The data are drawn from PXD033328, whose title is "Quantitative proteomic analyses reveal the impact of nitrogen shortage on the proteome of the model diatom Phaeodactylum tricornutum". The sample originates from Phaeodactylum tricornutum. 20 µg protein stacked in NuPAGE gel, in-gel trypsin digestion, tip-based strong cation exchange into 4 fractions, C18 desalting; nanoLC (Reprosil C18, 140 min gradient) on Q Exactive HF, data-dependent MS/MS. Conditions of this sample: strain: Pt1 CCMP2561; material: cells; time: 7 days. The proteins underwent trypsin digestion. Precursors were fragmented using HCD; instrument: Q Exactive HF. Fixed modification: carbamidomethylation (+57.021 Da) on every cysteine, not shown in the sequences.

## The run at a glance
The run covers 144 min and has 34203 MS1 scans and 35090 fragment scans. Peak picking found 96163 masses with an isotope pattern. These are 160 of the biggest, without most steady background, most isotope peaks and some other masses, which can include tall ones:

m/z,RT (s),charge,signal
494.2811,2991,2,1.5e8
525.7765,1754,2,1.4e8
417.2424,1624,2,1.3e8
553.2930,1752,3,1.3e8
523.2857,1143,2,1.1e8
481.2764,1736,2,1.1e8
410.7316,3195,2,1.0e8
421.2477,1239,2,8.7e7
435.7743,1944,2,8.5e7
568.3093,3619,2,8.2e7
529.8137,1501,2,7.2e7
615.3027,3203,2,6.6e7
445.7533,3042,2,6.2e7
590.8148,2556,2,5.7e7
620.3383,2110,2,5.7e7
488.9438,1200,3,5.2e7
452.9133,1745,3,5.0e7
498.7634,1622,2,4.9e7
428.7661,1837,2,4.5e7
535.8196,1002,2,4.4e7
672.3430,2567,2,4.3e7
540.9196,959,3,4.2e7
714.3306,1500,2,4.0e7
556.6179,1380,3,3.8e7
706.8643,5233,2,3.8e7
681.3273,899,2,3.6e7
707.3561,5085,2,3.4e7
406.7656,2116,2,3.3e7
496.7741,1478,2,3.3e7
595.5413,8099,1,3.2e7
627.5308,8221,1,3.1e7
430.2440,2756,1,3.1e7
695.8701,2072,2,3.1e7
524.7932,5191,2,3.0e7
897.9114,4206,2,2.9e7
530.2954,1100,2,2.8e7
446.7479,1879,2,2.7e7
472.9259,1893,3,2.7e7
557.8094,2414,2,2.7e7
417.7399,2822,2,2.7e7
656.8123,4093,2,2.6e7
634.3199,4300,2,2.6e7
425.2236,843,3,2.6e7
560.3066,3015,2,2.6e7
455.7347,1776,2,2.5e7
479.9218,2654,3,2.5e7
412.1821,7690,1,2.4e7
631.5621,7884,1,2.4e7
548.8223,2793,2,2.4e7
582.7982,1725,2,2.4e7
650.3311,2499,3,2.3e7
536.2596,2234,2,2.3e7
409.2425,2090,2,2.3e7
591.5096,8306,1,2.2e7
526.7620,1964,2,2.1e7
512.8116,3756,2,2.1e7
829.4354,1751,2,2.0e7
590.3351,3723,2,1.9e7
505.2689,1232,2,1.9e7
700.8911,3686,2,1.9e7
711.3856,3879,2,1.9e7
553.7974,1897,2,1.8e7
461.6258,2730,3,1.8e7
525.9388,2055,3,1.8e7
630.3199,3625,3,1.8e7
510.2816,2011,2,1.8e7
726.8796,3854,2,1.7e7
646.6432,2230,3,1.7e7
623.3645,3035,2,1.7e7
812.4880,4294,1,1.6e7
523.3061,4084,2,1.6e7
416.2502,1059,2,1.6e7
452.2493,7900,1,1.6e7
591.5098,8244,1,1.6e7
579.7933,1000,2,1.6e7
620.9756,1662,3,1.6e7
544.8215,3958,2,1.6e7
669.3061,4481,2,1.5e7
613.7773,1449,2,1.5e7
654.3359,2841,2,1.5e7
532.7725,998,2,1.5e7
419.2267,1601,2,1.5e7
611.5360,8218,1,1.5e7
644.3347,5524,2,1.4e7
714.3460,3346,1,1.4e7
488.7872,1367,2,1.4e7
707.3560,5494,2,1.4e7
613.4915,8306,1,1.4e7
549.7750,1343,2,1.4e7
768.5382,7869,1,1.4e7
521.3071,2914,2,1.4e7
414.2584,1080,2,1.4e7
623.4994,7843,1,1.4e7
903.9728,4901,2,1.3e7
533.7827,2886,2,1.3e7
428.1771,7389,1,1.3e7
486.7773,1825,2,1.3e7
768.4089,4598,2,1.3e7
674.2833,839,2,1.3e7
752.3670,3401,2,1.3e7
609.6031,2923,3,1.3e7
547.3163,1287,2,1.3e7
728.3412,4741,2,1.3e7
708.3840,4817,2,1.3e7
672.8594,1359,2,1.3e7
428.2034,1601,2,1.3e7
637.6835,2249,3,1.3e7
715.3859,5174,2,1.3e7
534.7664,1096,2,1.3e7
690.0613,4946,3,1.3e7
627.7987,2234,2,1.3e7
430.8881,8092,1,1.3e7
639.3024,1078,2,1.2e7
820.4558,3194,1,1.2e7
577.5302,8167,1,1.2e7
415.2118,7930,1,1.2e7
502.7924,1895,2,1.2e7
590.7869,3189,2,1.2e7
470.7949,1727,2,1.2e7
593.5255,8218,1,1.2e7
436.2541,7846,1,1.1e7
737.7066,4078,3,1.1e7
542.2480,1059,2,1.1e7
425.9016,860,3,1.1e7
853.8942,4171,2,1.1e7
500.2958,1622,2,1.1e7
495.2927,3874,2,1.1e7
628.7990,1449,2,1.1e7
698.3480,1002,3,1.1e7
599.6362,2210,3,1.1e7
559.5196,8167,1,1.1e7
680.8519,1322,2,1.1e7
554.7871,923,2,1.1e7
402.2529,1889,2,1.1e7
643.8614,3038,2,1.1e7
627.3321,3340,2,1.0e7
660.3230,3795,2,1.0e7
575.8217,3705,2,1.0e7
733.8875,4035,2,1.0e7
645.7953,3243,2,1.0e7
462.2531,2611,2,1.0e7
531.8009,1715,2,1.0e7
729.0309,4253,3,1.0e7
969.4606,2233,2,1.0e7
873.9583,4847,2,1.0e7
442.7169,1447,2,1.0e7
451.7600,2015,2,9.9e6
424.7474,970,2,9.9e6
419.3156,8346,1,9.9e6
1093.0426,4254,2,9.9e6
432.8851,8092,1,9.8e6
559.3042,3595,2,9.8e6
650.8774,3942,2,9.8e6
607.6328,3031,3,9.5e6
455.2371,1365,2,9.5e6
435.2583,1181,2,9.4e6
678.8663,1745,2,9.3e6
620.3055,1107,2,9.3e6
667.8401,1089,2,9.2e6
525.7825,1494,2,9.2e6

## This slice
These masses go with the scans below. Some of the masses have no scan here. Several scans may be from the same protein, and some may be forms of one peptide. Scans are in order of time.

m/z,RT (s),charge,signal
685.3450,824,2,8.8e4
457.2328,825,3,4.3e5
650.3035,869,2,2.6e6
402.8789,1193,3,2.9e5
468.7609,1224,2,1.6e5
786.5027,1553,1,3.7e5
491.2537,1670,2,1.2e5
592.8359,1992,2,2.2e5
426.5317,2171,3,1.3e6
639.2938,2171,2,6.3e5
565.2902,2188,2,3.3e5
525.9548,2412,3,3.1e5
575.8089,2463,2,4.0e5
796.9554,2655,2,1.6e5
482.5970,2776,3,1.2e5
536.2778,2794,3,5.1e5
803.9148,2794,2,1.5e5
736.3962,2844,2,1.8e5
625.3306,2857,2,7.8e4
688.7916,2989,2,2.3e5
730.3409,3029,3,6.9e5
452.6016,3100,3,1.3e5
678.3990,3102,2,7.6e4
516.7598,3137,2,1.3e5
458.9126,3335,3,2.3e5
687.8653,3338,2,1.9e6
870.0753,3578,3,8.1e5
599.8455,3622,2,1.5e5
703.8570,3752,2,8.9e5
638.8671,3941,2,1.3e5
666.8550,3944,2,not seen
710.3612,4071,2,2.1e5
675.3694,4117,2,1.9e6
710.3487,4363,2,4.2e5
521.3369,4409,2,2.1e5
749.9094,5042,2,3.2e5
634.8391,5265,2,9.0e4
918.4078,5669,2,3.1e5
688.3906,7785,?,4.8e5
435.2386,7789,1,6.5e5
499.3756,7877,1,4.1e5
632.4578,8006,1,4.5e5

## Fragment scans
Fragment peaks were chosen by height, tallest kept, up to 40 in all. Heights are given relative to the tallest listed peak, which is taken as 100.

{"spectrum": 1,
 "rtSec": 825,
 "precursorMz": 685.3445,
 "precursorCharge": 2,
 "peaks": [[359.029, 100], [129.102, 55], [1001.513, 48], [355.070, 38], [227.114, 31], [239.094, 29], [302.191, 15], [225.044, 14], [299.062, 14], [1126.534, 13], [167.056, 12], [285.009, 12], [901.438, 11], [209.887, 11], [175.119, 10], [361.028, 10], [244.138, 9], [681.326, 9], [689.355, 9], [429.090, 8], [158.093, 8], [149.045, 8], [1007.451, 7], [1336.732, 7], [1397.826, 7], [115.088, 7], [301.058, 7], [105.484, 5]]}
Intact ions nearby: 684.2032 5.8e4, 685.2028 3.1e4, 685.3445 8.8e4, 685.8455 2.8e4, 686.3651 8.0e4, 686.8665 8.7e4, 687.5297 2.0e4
Peptide: SRPQPDSLEQGR (confidence 90%)
Protein: FAD-binding domain-containing protein (PHATRDRAFT_49644, B7GBB4)
Peak assignments: y1-NH3 158.093 | y1 175.119 | b2-NH3 227.114 | b2 244.138 | b6 681.326 | y6 689.355 | y8 901.438 | y10 1126.534

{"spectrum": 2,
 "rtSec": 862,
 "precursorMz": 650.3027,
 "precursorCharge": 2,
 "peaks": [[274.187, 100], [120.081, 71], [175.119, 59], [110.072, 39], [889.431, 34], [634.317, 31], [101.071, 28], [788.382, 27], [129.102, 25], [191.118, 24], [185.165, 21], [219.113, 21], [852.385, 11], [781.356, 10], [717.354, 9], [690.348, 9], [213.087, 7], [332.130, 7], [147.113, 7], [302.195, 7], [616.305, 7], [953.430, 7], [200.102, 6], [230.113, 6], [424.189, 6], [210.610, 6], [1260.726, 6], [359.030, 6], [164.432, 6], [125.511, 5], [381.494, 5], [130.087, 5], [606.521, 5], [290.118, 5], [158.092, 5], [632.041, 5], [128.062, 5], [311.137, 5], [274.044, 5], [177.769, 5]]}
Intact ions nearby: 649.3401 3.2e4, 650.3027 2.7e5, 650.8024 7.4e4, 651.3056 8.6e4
Peptide: FAQTAM[+15.9949]GTSDVR (confidence 99%)
Protein: 60S ribosomal protein L31 (PTTT1_LOCUS38101, A0A8J9TTG2)
Peak assignments: imm(Q) 101.071 | imm(F) 120.081 | y1-NH3 158.092 | y1 175.119 | a2 191.118 | internal AQ 200.102 | b2 219.113 | internal QT 230.113 | y2 274.187 | y6-H2O 616.305 | y6 634.317 | y7-CH4SO 717.354 | y7 781.356 | y8 852.385 | y9 953.430

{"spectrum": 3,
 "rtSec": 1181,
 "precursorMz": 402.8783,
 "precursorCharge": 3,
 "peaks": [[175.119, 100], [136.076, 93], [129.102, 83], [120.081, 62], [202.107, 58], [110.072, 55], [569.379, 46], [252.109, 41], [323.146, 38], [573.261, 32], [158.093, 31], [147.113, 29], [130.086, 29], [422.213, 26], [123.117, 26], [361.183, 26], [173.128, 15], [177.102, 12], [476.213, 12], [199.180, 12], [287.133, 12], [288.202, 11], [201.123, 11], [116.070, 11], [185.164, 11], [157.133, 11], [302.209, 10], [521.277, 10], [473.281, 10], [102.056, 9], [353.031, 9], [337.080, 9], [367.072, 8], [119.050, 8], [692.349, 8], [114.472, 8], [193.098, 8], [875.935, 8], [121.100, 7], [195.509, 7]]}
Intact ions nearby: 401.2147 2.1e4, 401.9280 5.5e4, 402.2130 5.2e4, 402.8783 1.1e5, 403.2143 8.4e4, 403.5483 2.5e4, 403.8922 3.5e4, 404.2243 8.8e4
Peptide: NHAVVLPDADR (confidence 99%)
Protein: methylmalonate-semialdehyde dehydrogenase (CoA acylating) (PTTT1_LOCUS16600, A0A8J9S4K0)
Peak assignments: imm(H) 110.072 | y1-NH3 158.093 | y1 175.119 | b2 252.109 | y5²⁺ 287.133 | b3 323.146 | y3 361.183 | b4 422.213 | y4 476.213 | b5 521.277 | y5 573.261

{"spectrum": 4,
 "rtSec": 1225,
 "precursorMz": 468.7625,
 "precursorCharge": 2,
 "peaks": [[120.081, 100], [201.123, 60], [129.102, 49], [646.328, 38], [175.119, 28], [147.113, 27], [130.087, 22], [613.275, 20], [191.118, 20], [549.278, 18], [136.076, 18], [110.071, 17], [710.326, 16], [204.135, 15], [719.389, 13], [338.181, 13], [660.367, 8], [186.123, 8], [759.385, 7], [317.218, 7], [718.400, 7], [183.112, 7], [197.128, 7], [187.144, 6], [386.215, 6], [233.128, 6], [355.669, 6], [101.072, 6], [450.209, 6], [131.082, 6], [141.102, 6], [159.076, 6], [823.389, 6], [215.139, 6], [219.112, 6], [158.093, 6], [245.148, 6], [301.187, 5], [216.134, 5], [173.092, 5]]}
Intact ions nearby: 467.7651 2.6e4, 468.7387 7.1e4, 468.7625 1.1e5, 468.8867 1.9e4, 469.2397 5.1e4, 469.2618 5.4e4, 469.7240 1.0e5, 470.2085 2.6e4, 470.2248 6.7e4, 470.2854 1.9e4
Peptide: FATQTALGK (confidence 99%)
Protein: G domain-containing protein (PHATRDRAFT_40200, B7GAR9)
Peak assignments: imm(Q) 101.072 | imm(F) 120.081 | y1-H2O 129.102 | y1-NH3 130.087 | y1 147.113 | y2-H2O 186.123 | a2 191.118 | y2 204.135 | b2 219.112 | y3 317.218 | y8-H2O²⁺ 386.215 | y7 718.400

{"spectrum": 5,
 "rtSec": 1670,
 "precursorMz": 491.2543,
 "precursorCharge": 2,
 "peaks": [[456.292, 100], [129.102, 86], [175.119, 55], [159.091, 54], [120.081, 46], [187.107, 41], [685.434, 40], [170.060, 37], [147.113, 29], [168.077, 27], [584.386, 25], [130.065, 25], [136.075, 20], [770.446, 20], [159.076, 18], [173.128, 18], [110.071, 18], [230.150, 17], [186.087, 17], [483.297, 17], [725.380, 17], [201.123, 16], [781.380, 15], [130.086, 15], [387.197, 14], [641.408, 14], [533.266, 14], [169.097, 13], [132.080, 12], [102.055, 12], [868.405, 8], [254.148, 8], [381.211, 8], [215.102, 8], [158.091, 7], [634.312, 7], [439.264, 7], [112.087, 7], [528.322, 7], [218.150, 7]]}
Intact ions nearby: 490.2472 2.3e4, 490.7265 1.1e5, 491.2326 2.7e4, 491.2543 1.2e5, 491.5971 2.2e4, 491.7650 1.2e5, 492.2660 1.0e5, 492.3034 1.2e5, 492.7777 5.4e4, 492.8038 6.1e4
Peptide: LSFTATGER (confidence 90%)
Protein: GAE domain-containing protein (PHATR_13511, B5Y3G8)
Peak assignments: imm(E) 102.055 | imm(R-NH3) 112.087 | imm(F) 120.081 | y1-NH3 158.091 | a2 173.128 | y1 175.119 | b2 201.123 | y5 533.266 | y6 634.312 | y7 781.380 | y8 868.405

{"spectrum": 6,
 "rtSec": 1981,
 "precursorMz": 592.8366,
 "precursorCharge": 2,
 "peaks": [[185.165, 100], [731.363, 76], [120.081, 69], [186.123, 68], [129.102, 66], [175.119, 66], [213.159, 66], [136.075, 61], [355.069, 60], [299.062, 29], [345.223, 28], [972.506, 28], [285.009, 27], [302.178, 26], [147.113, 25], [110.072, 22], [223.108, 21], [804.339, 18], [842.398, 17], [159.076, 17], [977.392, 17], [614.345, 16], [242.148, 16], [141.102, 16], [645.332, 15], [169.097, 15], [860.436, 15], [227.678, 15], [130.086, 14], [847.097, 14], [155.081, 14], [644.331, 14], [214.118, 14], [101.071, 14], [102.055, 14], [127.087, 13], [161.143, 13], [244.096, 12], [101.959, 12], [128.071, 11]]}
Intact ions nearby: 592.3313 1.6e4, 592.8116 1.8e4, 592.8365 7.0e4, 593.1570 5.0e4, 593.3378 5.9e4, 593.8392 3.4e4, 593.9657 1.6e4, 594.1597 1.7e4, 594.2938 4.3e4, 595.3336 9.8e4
Peptide: IVIQSPSDAVR (confidence 99%)
Protein: Uncharacterized protein (PTTT1_LOCUS46591, A0A8J9X959)
Peak assignments: imm(Q) 101.071 | y1 175.119 | a2 185.165 | b2 213.159 | y3 345.223 | y6 644.331 | y7 731.363 | y8-NH3 842.398 | y9 972.506

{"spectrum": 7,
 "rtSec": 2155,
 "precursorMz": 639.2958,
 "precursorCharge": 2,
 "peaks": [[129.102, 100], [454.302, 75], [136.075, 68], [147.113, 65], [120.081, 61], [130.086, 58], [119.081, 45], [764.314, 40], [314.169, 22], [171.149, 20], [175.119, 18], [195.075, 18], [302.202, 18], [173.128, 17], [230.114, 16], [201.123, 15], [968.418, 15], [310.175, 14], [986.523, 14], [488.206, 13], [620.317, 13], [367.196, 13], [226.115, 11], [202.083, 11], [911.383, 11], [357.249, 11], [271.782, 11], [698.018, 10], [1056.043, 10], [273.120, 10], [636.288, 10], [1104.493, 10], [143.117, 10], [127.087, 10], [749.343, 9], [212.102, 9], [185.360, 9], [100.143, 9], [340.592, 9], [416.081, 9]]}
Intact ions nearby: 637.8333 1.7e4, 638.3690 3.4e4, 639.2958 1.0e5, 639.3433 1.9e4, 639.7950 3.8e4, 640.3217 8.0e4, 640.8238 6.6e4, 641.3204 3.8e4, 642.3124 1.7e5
Peptide: SREDFEFGYK (confidence 99%)
Protein: Uncharacterized protein (PHATRDRAFT_50051, B7GCR7)
Peak assignments: imm(F) 120.081 | y1-H2O 129.102 | y1-NH3 130.086 | imm(Y) 136.075 | y1 147.113 | y2 310.175 | y3 367.196 | b4 488.206 | b6 764.314 | b7 911.383 | b8 968.418

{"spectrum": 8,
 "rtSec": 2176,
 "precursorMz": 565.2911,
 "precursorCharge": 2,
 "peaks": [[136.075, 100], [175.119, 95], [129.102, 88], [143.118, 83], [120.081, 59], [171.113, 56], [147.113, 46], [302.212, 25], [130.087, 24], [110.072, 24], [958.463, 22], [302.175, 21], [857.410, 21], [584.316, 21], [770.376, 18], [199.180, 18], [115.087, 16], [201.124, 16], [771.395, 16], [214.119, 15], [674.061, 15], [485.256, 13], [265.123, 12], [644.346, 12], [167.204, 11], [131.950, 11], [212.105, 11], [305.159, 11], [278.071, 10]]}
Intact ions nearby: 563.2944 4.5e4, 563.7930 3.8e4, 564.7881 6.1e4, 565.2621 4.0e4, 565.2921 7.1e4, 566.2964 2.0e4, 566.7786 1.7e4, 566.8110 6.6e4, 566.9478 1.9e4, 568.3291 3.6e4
Peptide: AVTSGEVYFR via the M+1 peak (confidence 99%)
Protein: Uncharacterized protein (PTTT1_LOCUS46591, A0A8J9X959)
Peak assignments: imm(F) 120.081 | imm(Y) 136.075 | a2 143.118 | b2 171.113 | y1 175.119 | internal VT 201.124 | y2-NH3 305.159 | y3 485.256 | y4 584.316 | y6 770.376 | y7 857.410 | y8 958.463

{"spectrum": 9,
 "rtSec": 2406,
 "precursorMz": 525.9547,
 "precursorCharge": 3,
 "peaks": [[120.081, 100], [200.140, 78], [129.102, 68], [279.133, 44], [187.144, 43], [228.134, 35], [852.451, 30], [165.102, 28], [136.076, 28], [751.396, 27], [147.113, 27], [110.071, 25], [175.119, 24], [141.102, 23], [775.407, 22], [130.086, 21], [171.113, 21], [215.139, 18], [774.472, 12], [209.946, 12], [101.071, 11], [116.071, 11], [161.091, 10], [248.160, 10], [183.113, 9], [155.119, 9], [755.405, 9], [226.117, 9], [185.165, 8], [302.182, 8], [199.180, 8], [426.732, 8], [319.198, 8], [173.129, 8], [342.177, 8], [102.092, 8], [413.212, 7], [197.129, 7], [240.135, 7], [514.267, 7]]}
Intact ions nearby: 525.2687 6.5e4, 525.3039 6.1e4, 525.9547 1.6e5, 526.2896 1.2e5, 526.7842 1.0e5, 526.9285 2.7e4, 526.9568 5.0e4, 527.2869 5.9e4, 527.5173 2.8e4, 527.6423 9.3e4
Peptide: NINIAPTPGALTHEK (confidence 99%)
Protein: EF-hand domain-containing protein (PHATRDRAFT_48291, B7G6M4)
Peak assignments: imm(H) 110.071 | y1-H2O 129.102 | y1-NH3 130.086 | y1 147.113 | a2 200.140 | internal PGA 226.117 | b2 228.134 | b3 342.177 | y3 413.212 | y8²⁺ 426.732 | y4 514.267 | y7 755.405 | y8 852.451

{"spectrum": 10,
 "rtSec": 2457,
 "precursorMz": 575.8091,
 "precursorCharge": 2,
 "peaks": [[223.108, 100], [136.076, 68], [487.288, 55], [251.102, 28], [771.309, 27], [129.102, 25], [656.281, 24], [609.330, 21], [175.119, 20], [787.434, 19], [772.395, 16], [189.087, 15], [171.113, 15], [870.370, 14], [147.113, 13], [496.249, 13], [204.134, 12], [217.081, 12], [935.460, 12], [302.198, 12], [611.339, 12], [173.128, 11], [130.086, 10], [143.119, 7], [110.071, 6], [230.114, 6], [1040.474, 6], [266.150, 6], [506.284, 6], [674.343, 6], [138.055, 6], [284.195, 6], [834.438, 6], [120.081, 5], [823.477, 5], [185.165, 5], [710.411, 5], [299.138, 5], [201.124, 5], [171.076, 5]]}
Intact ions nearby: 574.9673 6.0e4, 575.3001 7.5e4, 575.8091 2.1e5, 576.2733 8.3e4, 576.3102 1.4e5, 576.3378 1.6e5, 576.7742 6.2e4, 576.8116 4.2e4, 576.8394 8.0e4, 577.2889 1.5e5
Peptide: SYLSNVPSVGK (confidence 99%)
Protein: PDZ domain-containing protein (PHATR_46670, B5Y3E3)
Peak assignments: y1-H2O 129.102 | y1-NH3 130.086 | imm(Y) 136.076 | y1 147.113 | internal LS-CO 173.128 | internal LS 201.124 | y2 204.134 | a2 223.108 | b2 251.102 | y5 487.288 | y8 787.434

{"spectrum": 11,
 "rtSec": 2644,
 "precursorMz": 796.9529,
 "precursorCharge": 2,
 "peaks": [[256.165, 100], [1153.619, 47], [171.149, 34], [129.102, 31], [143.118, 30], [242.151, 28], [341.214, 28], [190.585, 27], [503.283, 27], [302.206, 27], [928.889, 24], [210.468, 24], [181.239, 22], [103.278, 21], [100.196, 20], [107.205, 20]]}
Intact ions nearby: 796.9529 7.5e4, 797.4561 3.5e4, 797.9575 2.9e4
Peptide: VVGIAPGPIANTPGTTK (confidence 60%); or another sequence or form (confidence 40%)
Protein: 2,4-dienoyl-CoA reductase [(3E)-enoyl-CoA-producing] (PTTT1_LOCUS52646, A0A8J9X8L1), if the peptide is right
Peak assignments: y1-H2O 129.102 | a2 171.149 | internal GIA 242.151 | b3 256.165 | y5 503.283 | y12 1153.619

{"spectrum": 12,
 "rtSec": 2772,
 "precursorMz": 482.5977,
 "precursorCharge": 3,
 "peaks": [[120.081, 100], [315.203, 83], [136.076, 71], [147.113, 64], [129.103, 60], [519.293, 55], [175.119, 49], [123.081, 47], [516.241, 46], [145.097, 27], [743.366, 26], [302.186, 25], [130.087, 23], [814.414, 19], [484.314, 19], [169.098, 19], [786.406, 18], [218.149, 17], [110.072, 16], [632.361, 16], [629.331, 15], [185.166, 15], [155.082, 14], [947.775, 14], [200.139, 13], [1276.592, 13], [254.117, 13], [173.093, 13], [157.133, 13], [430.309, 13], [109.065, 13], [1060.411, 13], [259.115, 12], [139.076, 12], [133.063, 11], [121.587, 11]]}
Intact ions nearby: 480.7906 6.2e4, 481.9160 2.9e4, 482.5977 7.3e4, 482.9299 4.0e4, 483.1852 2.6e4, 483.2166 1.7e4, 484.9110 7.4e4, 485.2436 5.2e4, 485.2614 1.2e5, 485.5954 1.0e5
Peptide: TREELNALGFPAK (confidence 99%)
Protein: Glucosylceramidase (PHATRDRAFT_54536, B7G0E9)
Peak assignments: imm(F) 120.081 | y1-H2O 129.103 | y1-NH3 130.087 | y1 147.113 | internal PA 169.098 | y2-H2O 200.139 | y2 218.149 | y3 315.203 | b4 516.241 | y5 519.293 | b5 629.331 | b6 743.366 | a7 786.406 | b7 814.414

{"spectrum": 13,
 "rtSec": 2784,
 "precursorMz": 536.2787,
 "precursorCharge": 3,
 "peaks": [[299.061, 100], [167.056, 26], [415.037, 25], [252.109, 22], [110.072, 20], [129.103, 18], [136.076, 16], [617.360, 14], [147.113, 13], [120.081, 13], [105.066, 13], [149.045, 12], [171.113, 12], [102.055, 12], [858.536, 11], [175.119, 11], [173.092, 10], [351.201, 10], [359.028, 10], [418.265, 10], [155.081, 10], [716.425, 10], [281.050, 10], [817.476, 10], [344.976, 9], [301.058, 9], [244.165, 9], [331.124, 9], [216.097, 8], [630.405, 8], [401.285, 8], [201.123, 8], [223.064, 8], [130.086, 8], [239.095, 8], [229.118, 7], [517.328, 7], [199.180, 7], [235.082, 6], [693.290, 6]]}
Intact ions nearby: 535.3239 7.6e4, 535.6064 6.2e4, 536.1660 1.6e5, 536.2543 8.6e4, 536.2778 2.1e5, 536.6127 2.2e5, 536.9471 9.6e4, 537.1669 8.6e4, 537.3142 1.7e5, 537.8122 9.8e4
Peptide: HNPGSAEPTVTDLIR (confidence 99%)
Protein: Uncharacterized protein (PTTT1_LOCUS46591, A0A8J9X959)
Peak assignments: imm(E) 102.055 | imm(H) 110.072 | y1 175.119 | b2-NH3 235.082 | b2 252.109 | y3 401.285 | y5 617.360 | b7 693.290 | y6 716.425 | y7 817.476

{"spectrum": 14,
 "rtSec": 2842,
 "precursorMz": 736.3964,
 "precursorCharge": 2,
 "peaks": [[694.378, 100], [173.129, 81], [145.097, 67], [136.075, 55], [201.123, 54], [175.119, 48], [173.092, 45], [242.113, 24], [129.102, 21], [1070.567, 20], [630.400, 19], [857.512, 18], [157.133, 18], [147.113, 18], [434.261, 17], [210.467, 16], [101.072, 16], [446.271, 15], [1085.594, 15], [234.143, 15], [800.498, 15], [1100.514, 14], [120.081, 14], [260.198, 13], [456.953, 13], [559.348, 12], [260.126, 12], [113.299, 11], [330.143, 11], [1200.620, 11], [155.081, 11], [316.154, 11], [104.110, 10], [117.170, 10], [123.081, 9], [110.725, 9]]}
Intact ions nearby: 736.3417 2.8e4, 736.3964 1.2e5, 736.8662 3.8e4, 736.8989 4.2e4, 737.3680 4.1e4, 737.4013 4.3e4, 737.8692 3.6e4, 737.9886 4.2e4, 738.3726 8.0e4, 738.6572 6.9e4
Peptide: ALSDNNGGLAITVAR (confidence 99%)
Protein: PDZ domain-containing protein (PHATR_46670, B5Y3E3)
Peak assignments: a2 157.133 | y1 175.119 | y4 446.271 | y5 559.348 | y6 630.400 | y8 800.498 | y9 857.512 | y11 1085.594 | y12 1200.620

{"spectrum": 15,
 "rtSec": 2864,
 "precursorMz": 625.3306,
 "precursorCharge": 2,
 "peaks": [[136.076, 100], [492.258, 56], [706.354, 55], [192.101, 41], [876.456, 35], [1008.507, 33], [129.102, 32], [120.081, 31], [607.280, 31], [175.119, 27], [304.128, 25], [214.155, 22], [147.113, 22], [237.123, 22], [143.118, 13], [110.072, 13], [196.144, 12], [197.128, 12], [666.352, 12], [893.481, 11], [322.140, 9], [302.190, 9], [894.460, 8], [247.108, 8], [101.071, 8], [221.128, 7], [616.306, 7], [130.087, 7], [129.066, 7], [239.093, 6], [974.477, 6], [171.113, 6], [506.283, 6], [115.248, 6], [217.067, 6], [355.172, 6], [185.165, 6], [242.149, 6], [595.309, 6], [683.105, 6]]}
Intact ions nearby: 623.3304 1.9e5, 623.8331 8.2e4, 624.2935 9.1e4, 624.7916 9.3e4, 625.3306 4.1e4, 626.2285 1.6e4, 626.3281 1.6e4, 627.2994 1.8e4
Peptide: QIDGGIAGSLYR (confidence 90%)
Protein: Uncharacterized protein (PHATRDRAFT_50051, B7GCR7)
Peak assignments: a1 101.071 | imm(Y) 136.076 | y1 175.119 | a2 214.155 | b2 242.149 | y6 666.352 | y9-NH3 876.456 | y9 893.481 | b10-H2O 894.460 | y10 1008.507

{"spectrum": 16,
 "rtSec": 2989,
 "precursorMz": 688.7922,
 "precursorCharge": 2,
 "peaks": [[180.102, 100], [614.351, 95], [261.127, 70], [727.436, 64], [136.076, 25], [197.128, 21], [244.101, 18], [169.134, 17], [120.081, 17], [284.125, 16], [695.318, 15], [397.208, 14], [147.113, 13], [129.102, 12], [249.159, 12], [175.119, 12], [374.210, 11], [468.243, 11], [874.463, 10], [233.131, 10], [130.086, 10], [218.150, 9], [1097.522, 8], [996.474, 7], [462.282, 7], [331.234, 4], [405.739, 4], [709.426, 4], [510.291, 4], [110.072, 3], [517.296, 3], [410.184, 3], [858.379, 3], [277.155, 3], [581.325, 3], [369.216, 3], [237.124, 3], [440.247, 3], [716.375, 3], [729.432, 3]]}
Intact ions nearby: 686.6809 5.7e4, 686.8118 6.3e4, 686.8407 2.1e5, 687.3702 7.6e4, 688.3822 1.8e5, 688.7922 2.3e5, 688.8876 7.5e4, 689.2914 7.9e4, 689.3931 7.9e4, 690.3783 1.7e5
Peptide: ANM[+15.9949]WYPCGSFK (confidence 90%)
Protein: Uncharacterized protein (PHATRDRAFT_50051, B7GCR7)
Peak assignments: imm(F) 120.081 | y1-H2O 129.102 | y1-NH3 130.086 | imm(Y) 136.076 | y1 147.113 | y2-NH3 277.155 | y6 695.318 | y7 858.379

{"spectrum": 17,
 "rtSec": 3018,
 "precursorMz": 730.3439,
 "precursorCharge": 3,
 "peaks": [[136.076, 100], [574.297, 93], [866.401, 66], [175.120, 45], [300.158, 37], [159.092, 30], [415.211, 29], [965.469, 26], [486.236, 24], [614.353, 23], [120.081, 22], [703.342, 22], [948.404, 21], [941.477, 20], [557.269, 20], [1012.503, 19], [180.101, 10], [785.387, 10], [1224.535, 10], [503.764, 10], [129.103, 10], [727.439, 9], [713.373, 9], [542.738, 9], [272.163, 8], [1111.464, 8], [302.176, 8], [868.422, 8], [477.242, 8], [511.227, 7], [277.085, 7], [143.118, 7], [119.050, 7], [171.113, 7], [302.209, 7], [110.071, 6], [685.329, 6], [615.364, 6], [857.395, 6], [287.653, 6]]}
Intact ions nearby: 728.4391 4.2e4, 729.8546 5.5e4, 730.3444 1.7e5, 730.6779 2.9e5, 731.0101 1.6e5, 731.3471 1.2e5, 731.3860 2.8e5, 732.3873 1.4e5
Peptide: NPEHGPVGCYLVYEPTSGGR (confidence 90%)
Protein: Immune mapped protein 2 N-terminal domain-containing protein (PTTT1_LOCUS31481, A0A8J9S891)
Peak assignments: imm(H) 110.071 | imm(Y) 136.076 | y1 175.120 | y6²⁺ 287.653 | y5 477.242 | y6-NH3 557.269 | y6 574.297 | y7-H2O 685.329 | y7 703.342 | y8 866.401 | b9 948.404 | y9 965.469 | b10 1111.464 | b11 1224.535

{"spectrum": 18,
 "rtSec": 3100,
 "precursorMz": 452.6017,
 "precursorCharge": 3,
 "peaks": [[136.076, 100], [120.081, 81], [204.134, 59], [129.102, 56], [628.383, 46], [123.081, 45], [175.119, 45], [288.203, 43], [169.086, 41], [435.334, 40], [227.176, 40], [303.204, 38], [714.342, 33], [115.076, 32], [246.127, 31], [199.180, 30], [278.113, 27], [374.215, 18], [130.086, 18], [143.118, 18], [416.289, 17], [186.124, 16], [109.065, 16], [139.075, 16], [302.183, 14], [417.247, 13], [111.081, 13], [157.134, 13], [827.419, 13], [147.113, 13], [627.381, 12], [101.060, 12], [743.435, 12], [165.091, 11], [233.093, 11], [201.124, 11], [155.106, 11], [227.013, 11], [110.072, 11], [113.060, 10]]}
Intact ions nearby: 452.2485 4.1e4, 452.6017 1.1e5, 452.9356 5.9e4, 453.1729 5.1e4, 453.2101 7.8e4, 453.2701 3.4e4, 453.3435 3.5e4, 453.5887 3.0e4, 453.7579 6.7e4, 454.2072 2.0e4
Peptide: KNGVEADLILVGK (confidence 99%)
Protein: ATP synthase gamma chain, chloroplastic (ATPC, Q41075)
Peak assignments: y1-H2O 129.102 | y1-NH3 130.086 | y1 147.113 | y2-H2O 186.124 | y2 204.134 | y3 303.204 | y4 416.289 | b7 714.342 | b8 827.419

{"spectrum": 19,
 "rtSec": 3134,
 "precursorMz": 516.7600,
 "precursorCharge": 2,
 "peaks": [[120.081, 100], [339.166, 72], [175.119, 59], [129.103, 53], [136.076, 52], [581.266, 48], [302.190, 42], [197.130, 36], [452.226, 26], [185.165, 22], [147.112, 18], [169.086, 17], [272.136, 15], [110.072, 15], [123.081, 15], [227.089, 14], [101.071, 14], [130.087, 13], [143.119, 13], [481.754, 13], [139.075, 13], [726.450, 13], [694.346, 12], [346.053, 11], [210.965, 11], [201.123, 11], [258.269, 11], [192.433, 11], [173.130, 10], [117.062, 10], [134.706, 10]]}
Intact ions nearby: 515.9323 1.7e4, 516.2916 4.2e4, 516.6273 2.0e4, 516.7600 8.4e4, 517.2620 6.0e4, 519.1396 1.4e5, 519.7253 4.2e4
Peptide: [-17.0265]-QLNLEYNR (confidence 95%)
Protein: ATP synthase gamma chain, chloroplastic (ATPC, Q41075)
Peak assignments: imm(Q) 101.071 | imm(Y) 136.076 | y1 175.119 | a2 197.130 | y2-NH3 272.136 | b3 339.166 | y3 452.226 | y4 581.266 | y5 694.346

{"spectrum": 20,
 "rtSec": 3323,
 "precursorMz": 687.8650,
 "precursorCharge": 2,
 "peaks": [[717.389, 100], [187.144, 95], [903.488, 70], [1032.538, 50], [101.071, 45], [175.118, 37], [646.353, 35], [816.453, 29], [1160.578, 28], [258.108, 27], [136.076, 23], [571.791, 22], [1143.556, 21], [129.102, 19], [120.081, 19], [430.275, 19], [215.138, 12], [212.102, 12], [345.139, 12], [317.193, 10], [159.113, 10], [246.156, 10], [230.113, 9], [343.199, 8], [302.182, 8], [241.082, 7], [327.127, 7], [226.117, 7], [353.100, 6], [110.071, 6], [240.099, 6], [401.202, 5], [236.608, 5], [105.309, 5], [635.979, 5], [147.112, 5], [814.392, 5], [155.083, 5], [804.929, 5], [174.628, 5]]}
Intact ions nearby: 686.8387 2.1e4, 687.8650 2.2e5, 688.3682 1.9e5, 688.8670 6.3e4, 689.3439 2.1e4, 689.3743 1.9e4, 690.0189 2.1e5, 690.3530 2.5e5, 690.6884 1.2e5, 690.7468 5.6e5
Peptide: TLQESVASELAAR (confidence 99%)
Protein: ATP synthase gamma chain, chloroplastic (ATPC, Q41075)
Peak assignments: imm(Q) 101.071 | y1 175.118 | a2 187.144 | b2 215.138 | internal QE-CO 230.113 | internal QE-H2O 240.099 | y2 246.156 | internal QE 258.108 | y3 317.193 | internal QES-H2O 327.127 | b3 343.199 | internal QES 345.139 | internal ASEL 401.202 | y4 430.275 | y11-H2O²⁺ 571.791 | y6 646.353 | y7 717.389 | y8 816.453 | y9 903.488 | y10 1032.538 | y11-NH3 1143.556 | y11 1160.578

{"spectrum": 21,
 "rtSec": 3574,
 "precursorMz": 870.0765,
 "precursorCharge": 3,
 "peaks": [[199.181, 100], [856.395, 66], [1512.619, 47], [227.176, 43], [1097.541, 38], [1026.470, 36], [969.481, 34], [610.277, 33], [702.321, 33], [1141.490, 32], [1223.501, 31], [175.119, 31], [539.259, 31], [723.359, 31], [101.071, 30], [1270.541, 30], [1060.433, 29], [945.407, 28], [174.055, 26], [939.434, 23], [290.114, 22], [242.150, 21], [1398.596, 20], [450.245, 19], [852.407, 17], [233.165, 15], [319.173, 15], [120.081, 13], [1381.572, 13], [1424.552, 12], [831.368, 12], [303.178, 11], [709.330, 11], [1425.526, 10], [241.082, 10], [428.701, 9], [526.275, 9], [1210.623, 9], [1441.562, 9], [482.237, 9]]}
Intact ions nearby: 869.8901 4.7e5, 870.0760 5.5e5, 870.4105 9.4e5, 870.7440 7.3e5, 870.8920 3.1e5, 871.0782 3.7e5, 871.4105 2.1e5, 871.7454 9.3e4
Peptide: FIQHSGGEIQIQEDSSELCFQR (confidence 99%)
Protein: TRD3 (TRD3, B7G0V1)
Peak assignments: imm(Q) 101.071 | imm(F) 120.081 | y1 175.119 | a2 233.165 | internal IQ 242.150 | y2 303.178 | b8²⁺ 428.701 | y3 450.245 | b4 526.275 | y4 610.277 | y5 723.359 | y6 852.407 | b8 856.395 | y7 939.434 | b9 969.481 | y8 1026.470 | b10 1097.541 | y9 1141.490 | b11 1210.623 | y10 1270.541 | y11-NH3 1381.572 | y11 1398.596

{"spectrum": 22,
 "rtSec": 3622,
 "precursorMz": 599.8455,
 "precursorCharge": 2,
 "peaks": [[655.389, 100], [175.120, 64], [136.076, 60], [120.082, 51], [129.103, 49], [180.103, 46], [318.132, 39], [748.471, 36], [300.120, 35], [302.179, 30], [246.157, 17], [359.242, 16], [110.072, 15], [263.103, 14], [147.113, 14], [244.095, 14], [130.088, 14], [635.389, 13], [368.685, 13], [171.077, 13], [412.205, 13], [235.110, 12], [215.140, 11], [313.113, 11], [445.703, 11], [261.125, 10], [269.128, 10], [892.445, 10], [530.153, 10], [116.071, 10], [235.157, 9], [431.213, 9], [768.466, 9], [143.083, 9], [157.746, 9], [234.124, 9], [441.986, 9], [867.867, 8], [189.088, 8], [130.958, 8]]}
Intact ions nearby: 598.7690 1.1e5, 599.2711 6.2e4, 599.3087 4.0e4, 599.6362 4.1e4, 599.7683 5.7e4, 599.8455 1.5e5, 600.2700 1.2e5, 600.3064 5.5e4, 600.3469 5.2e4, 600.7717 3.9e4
Peptide: STELIPGNVLR (confidence 98%)
Protein: Carbohydrate kinase PfkB domain-containing protein (PTTT1_LOCUS51818, A0A8J9TZ84)
Peak assignments: b2-H2O 171.077 | y1 175.120 | b2 189.088 | internal PGN 269.128 | b3-H2O 300.120 | b3 318.132 | b4 431.213 | y6 655.389 | y7 768.466

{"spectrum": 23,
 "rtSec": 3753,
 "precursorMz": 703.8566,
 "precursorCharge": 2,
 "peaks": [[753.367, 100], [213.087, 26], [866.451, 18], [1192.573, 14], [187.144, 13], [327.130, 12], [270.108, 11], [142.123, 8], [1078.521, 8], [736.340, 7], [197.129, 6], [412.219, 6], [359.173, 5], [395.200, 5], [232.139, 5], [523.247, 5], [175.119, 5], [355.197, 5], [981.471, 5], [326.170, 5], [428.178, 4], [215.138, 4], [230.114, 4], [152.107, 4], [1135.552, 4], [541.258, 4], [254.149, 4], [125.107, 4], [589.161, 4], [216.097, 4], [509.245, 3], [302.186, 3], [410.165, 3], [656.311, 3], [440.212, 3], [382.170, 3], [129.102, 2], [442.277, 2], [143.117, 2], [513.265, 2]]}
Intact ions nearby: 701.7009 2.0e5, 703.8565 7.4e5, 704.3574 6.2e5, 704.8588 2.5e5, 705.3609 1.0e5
Peptide: LTGGPDIPFNYGR (confidence 99%)
Protein: Plant heme peroxidase family profile domain-containing protein (PTTT1_LOCUS8944, A0A8J9S1J7)
Peak assignments: y1 175.119 | a2 187.144 | b2-H2O 197.129 | internal PD 213.087 | b2 215.138 | internal TGG 216.097 | y2 232.139 | b3-H2O 254.149 | internal GPD 270.108 | internal PDI 326.170 | internal GGPD 327.130 | internal PFN 359.173 | y3 395.200 | y4 509.245 | a6 513.265 | b6-H2O 523.247 | b6 541.258 | y5 656.311 | y6-NH3 736.340 | y6 753.367 | y7 866.451 | y8 981.471 | y9 1078.521 | y10 1135.552 | y11 1192.573

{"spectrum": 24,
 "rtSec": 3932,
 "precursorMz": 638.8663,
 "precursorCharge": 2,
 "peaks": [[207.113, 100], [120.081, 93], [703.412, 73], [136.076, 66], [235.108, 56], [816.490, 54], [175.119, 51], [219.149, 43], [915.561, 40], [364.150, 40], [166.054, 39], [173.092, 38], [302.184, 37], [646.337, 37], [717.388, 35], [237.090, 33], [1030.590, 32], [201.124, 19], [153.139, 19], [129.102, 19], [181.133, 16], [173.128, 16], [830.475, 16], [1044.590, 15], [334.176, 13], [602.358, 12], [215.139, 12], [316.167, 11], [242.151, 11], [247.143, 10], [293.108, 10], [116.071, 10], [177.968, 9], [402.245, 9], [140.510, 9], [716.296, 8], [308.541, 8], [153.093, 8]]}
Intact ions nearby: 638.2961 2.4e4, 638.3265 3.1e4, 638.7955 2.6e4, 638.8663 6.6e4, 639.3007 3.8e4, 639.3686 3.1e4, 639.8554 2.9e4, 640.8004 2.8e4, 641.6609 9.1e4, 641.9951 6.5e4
Peptide: FVSLIASSPSIR (confidence 90%)
Protein: ATP synthase gamma chain, chloroplastic (ATPC, Q41075)
Peak assignments: imm(F) 120.081 | y1 175.119 | a2 219.149 | b2 247.143 | b3-H2O 316.167 | b3 334.176 | y7 717.388 | y8 830.475 | y10 1030.590
Another precursor seems to contribute: AYEVLTSIVQR, 2+, precursor 639.85. Ions: b2 235.108 | b3 364.150 | y3 402.245 | y5 602.358 | y6 703.412 | y7 816.490 | y8 915.561

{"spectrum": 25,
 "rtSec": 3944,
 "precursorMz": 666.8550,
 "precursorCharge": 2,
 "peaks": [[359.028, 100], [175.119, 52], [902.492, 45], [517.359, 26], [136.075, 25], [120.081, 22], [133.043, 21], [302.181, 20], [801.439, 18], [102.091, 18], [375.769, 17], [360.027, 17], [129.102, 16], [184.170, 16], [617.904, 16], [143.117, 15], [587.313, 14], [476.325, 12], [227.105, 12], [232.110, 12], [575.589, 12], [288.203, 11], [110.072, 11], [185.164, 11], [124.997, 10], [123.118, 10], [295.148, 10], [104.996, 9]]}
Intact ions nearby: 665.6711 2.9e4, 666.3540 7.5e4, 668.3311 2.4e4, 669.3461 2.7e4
Peptide: GLCVTTIPDSLR via the M+1 peak (confidence 90%)
Protein: Farnesoic acid O-methyl transferase domain-containing protein (PTTT1_LOCUS7579, A0A8J9SWZ0)
Peak assignments: imm(C(cam)) 133.043 | a2 143.117 | y1 175.119 | y2 288.203 | y5 587.313 | y7 801.439 | y8 902.492

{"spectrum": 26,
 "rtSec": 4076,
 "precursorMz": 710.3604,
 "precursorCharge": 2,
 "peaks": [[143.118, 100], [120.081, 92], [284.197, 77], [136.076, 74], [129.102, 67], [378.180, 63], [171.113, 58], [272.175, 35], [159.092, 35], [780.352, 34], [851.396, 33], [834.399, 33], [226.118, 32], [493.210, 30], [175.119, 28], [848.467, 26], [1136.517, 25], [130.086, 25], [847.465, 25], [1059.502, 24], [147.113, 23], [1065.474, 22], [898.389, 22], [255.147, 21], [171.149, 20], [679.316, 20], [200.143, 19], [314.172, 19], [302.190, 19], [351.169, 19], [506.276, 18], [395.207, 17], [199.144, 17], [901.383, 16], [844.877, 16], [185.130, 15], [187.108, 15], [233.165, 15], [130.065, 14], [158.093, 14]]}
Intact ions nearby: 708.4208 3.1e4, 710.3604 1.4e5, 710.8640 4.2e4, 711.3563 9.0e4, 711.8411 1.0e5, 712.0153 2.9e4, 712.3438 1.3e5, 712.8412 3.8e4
Peptide: GILADVATSVDCAK (confidence 99%)
Protein: PDZ domain-containing protein (PHATR_46670, B5Y3E3)
Peak assignments: y1-H2O 129.102 | y1-NH3 130.086 | a2 143.118 | y1 147.113 | b2 171.113 | b3 284.197 | y3 378.180 | y4 493.210 | y6 679.316 | y7 780.352 | y8 851.396 | y10 1065.474 | y11 1136.517

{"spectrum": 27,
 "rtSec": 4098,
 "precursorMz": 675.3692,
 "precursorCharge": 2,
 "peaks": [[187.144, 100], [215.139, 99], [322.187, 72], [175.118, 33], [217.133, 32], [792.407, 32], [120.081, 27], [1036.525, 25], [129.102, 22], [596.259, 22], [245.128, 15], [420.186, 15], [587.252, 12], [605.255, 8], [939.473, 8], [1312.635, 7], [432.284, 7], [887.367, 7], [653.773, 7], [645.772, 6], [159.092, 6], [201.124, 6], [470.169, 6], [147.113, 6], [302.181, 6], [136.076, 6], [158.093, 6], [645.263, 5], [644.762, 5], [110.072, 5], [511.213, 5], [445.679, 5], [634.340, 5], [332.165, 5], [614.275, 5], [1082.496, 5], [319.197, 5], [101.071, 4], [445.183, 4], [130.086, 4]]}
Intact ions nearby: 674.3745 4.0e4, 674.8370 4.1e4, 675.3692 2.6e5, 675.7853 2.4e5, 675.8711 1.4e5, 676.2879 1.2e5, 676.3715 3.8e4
Peptide: TLVPFSASDITAK (confidence 99%)
Protein: ATP synthase gamma chain, chloroplastic (ATPC, Q41075)
Peak assignments: imm(F) 120.081 | y1-H2O 129.102 | y1-NH3 130.086 | y1 147.113 | a2 187.144 | y2-NH3 201.124 | b2 215.139 | internal PF-CO 217.133 | internal PF 245.128 | y3 319.197 | y4 432.284 | internal PFSASD 605.255 | y6 634.340 | y8 792.407 | y9 939.473 | y10 1036.525

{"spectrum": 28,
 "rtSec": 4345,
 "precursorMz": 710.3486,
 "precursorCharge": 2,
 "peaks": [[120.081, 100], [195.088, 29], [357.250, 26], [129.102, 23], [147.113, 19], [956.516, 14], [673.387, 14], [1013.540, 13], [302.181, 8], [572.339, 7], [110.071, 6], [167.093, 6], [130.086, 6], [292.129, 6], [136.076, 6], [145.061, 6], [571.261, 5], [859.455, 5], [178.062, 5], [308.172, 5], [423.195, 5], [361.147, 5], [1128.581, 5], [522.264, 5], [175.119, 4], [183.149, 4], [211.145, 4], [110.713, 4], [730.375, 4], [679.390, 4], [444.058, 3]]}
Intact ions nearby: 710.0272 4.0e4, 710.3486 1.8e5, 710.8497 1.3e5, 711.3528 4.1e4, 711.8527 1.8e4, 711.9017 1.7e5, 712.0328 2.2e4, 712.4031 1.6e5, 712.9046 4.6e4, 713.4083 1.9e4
Peptide: SGFDGPWTTNPLK (confidence 99%)
Protein: Plant heme peroxidase family profile domain-containing protein (PTTT1_LOCUS8944, A0A8J9S1J7)
Peak assignments: imm(F) 120.081 | y1-H2O 129.102 | y1-NH3 130.086 | b2 145.061 | y1 147.113 | internal PL-CO 183.149 | internal PL 211.145 | b3 292.129 | y3 357.250 | y5 572.339 | y6 673.387 | y8 956.516 | y9 1013.540

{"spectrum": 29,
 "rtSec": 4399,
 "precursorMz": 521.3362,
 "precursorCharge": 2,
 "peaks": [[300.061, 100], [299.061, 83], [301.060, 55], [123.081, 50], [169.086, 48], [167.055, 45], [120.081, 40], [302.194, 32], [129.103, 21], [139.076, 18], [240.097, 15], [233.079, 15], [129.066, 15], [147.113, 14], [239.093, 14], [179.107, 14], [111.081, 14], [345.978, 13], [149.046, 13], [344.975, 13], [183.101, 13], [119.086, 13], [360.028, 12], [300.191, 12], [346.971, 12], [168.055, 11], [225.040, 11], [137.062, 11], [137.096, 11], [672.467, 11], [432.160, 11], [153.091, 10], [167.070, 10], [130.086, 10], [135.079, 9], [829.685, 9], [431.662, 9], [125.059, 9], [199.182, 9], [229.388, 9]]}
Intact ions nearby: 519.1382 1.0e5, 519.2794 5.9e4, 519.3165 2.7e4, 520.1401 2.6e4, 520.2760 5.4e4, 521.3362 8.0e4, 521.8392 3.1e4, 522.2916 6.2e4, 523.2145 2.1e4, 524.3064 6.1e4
Peptide: unknown

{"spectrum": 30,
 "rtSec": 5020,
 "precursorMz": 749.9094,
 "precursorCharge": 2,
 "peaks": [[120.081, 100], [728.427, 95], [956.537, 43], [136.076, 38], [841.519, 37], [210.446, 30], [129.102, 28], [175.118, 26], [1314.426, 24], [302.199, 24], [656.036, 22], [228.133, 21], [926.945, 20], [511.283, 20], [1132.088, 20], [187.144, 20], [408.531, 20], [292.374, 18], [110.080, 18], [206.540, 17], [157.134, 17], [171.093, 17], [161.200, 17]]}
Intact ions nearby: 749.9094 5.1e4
Peptide: LGGESVDLPLLTER (confidence 90%)
Protein: ATP synthase gamma chain, chloroplastic (ATPC, Q41075)
Peak assignments: y1 175.118 | b3 228.133 | y6 728.427 | y8 956.537

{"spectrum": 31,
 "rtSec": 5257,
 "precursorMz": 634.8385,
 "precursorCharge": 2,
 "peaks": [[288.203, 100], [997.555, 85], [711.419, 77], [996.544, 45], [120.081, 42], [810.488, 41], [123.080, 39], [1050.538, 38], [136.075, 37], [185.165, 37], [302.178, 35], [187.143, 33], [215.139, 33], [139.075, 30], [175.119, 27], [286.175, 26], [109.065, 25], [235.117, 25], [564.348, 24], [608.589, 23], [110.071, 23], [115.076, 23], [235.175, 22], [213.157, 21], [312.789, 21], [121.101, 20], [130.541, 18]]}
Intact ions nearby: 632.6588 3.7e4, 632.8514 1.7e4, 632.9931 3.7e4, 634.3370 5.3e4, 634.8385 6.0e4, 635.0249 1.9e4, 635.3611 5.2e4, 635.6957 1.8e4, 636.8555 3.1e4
Peptide: GDVGEVFYIIR via the M+1 peak (confidence 99%)
Protein: cGMP-dependent protein kinase (PHATRDRAFT_3120, B7FQ87)
Peak assignments: imm(F) 120.081 | imm(Y) 136.075 | y1 175.119 | y2 288.203 | y4 564.348 | y5 711.419 | y6 810.488 | y8 996.544 | y8 iso1 997.555

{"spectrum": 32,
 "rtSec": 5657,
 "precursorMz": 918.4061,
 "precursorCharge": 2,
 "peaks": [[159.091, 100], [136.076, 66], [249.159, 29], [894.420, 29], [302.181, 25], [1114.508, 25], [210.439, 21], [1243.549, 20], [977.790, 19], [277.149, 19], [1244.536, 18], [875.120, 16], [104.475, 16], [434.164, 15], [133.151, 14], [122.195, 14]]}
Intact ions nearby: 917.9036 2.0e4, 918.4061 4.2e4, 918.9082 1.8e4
Peptide: LYWEEGYFWQEER via the M+1 peak (confidence 80%); or another sequence or form (confidence 20%)
Protein: TRD3 (TRD3, B7G0V1), if the peptide is right
Peak assignments: imm(Y) 136.076 | imm(W) 159.091 | a2 249.159 | b2 277.149 | y6 894.420 | y8 1114.508 | y9 1243.549

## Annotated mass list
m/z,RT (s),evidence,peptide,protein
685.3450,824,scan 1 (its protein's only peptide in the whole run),SRPQPDSLEQGR,FAD-binding domain-containing protein (B7GBB4) (rests on one peptide)
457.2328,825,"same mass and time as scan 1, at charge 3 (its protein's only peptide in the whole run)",SRPQPDSLEQGR,FAD-binding domain-containing protein (B7GBB4) (rests on one peptide)
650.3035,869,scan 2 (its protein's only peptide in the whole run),FAQTAM[+15.9949]GTSDVR,60S ribosomal protein L31 (A0A8J9TTG2) (rests on one peptide)
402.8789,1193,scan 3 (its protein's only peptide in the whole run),NHAVVLPDADR,methylmalonate-semialdehyde dehydrogenase (CoA acylating) (A0A8J9S4K0) (rests on one peptide)
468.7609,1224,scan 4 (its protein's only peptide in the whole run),FATQTALGK,G domain-containing protein (B7GAR9) (rests on one peptide)
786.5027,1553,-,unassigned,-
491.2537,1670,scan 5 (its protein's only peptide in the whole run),LSFTATGER,GAE domain-containing protein (B5Y3G8) (rests on one peptide)
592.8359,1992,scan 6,IVIQSPSDAVR,Uncharacterized protein (A0A8J9X959)
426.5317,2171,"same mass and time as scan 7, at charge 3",SREDFEFGYK,Uncharacterized protein (B7GCR7)
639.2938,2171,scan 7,SREDFEFGYK,Uncharacterized protein (B7GCR7)
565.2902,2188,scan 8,AVTSGEVYFR via the M+1 peak,Uncharacterized protein (A0A8J9X959)
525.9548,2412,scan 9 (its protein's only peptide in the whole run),NINIAPTPGALTHEK,EF-hand domain-containing protein (B7G6M4) (rests on one peptide)
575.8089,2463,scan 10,SYLSNVPSVGK,PDZ domain-containing protein (B5Y3E3)
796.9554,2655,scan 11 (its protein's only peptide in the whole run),VVGIAPGPIANTPGTTK (uncertain),"2,4-dienoyl-CoA reductase [(3E)-enoyl-CoA-producing] (A0A8J9X8L1), if the peptide is right (rests on one peptide)"
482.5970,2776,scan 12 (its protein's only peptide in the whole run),TREELNALGFPAK,Glucosylceramidase (B7G0E9) (rests on one peptide)
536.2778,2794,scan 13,HNPGSAEPTVTDLIR,Uncharacterized protein (A0A8J9X959)
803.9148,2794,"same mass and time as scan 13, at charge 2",HNPGSAEPTVTDLIR,Uncharacterized protein (A0A8J9X959)
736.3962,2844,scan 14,ALSDNNGGLAITVAR,PDZ domain-containing protein (B5Y3E3)
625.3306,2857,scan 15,QIDGGIAGSLYR,Uncharacterized protein (B7GCR7)
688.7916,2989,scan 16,ANM[+15.9949]WYPCGSFK,Uncharacterized protein (B7GCR7)
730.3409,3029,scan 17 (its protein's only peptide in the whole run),NPEHGPVGCYLVYEPTSGGR,Immune mapped protein 2 N-terminal domain-containing protein (A0A8J9S891) (rests on one peptide)
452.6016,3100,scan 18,KNGVEADLILVGK,ATPC
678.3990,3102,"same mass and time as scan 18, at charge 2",KNGVEADLILVGK,ATPC
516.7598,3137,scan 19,[-17.0265]-QLNLEYNR,ATPC
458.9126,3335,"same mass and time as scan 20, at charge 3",TLQESVASELAAR,ATPC
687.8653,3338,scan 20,TLQESVASELAAR,ATPC
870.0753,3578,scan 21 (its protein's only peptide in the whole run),FIQHSGGEIQIQEDSSELCFQR,TRD3 (rests on one peptide)
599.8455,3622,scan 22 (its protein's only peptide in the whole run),STELIPGNVLR,Carbohydrate kinase PfkB domain-containing protein (A0A8J9TZ84) (rests on one peptide)
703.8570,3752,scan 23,LTGGPDIPFNYGR,Plant heme peroxidase family profile domain-containing protein (A0A8J9S1J7)
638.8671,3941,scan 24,FVSLIASSPSIR,ATPC
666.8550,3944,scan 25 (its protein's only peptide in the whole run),GLCVTTIPDSLR via the M+1 peak,Farnesoic acid O-methyl transferase domain-containing protein (A0A8J9SWZ0) (rests on one peptide)
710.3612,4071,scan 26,GILADVATSVDCAK,PDZ domain-containing protein (B5Y3E3)
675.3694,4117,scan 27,TLVPFSASDITAK,ATPC
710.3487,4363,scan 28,SGFDGPWTTNPLK,Plant heme peroxidase family profile domain-containing protein (A0A8J9S1J7)
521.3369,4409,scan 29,unassigned,-
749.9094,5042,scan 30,LGGESVDLPLLTER,ATPC
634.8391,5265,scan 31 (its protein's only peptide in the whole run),GDVGEVFYIIR via the M+1 peak,cGMP-dependent protein kinase (B7FQ87) (rests on one peptide)
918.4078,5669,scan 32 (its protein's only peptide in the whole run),LYWEEGYFWQEER via the M+1 peak (uncertain),"TRD3, if the peptide is right (rests on one peptide)"
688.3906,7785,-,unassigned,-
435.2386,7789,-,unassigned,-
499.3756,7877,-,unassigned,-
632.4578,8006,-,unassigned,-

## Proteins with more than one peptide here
- Scans 6, 8 and 13: 3 peptides of Uncharacterized protein (PTTT1_LOCUS46591, A0A8J9X959). These scans cover residues 72-86, 129-139 and 225-234 of its 251 residues.
- Scans 7, 15 and 16: 3 peptides of Uncharacterized protein (PHATRDRAFT_50051, B7GCR7). These scans cover residues 96-106, 131-142 and 161-170 of its 206 residues.
- Scans 10, 14 and 26: 3 peptides of PDZ domain-containing protein (PHATR_46670, B5Y3E3). These scans cover residues 282-292, 422-436 and 449-462 of its 476 residues.
- Scans 18, 19, 20, 24, 27 and 30: 6 peptides of ATP synthase gamma chain, chloroplastic (ATPC, Q41075). These scans cover residues 115-128, 165-177, 231-255, 313-325 and 342-349 of its 370 residues.
- Scans 23 and 28: 2 peptides of Plant heme peroxidase family profile domain-containing protein (PTTT1_LOCUS8944, A0A8J9S1J7). These scans cover residues 106-118 and 174-186 of its 277 residues.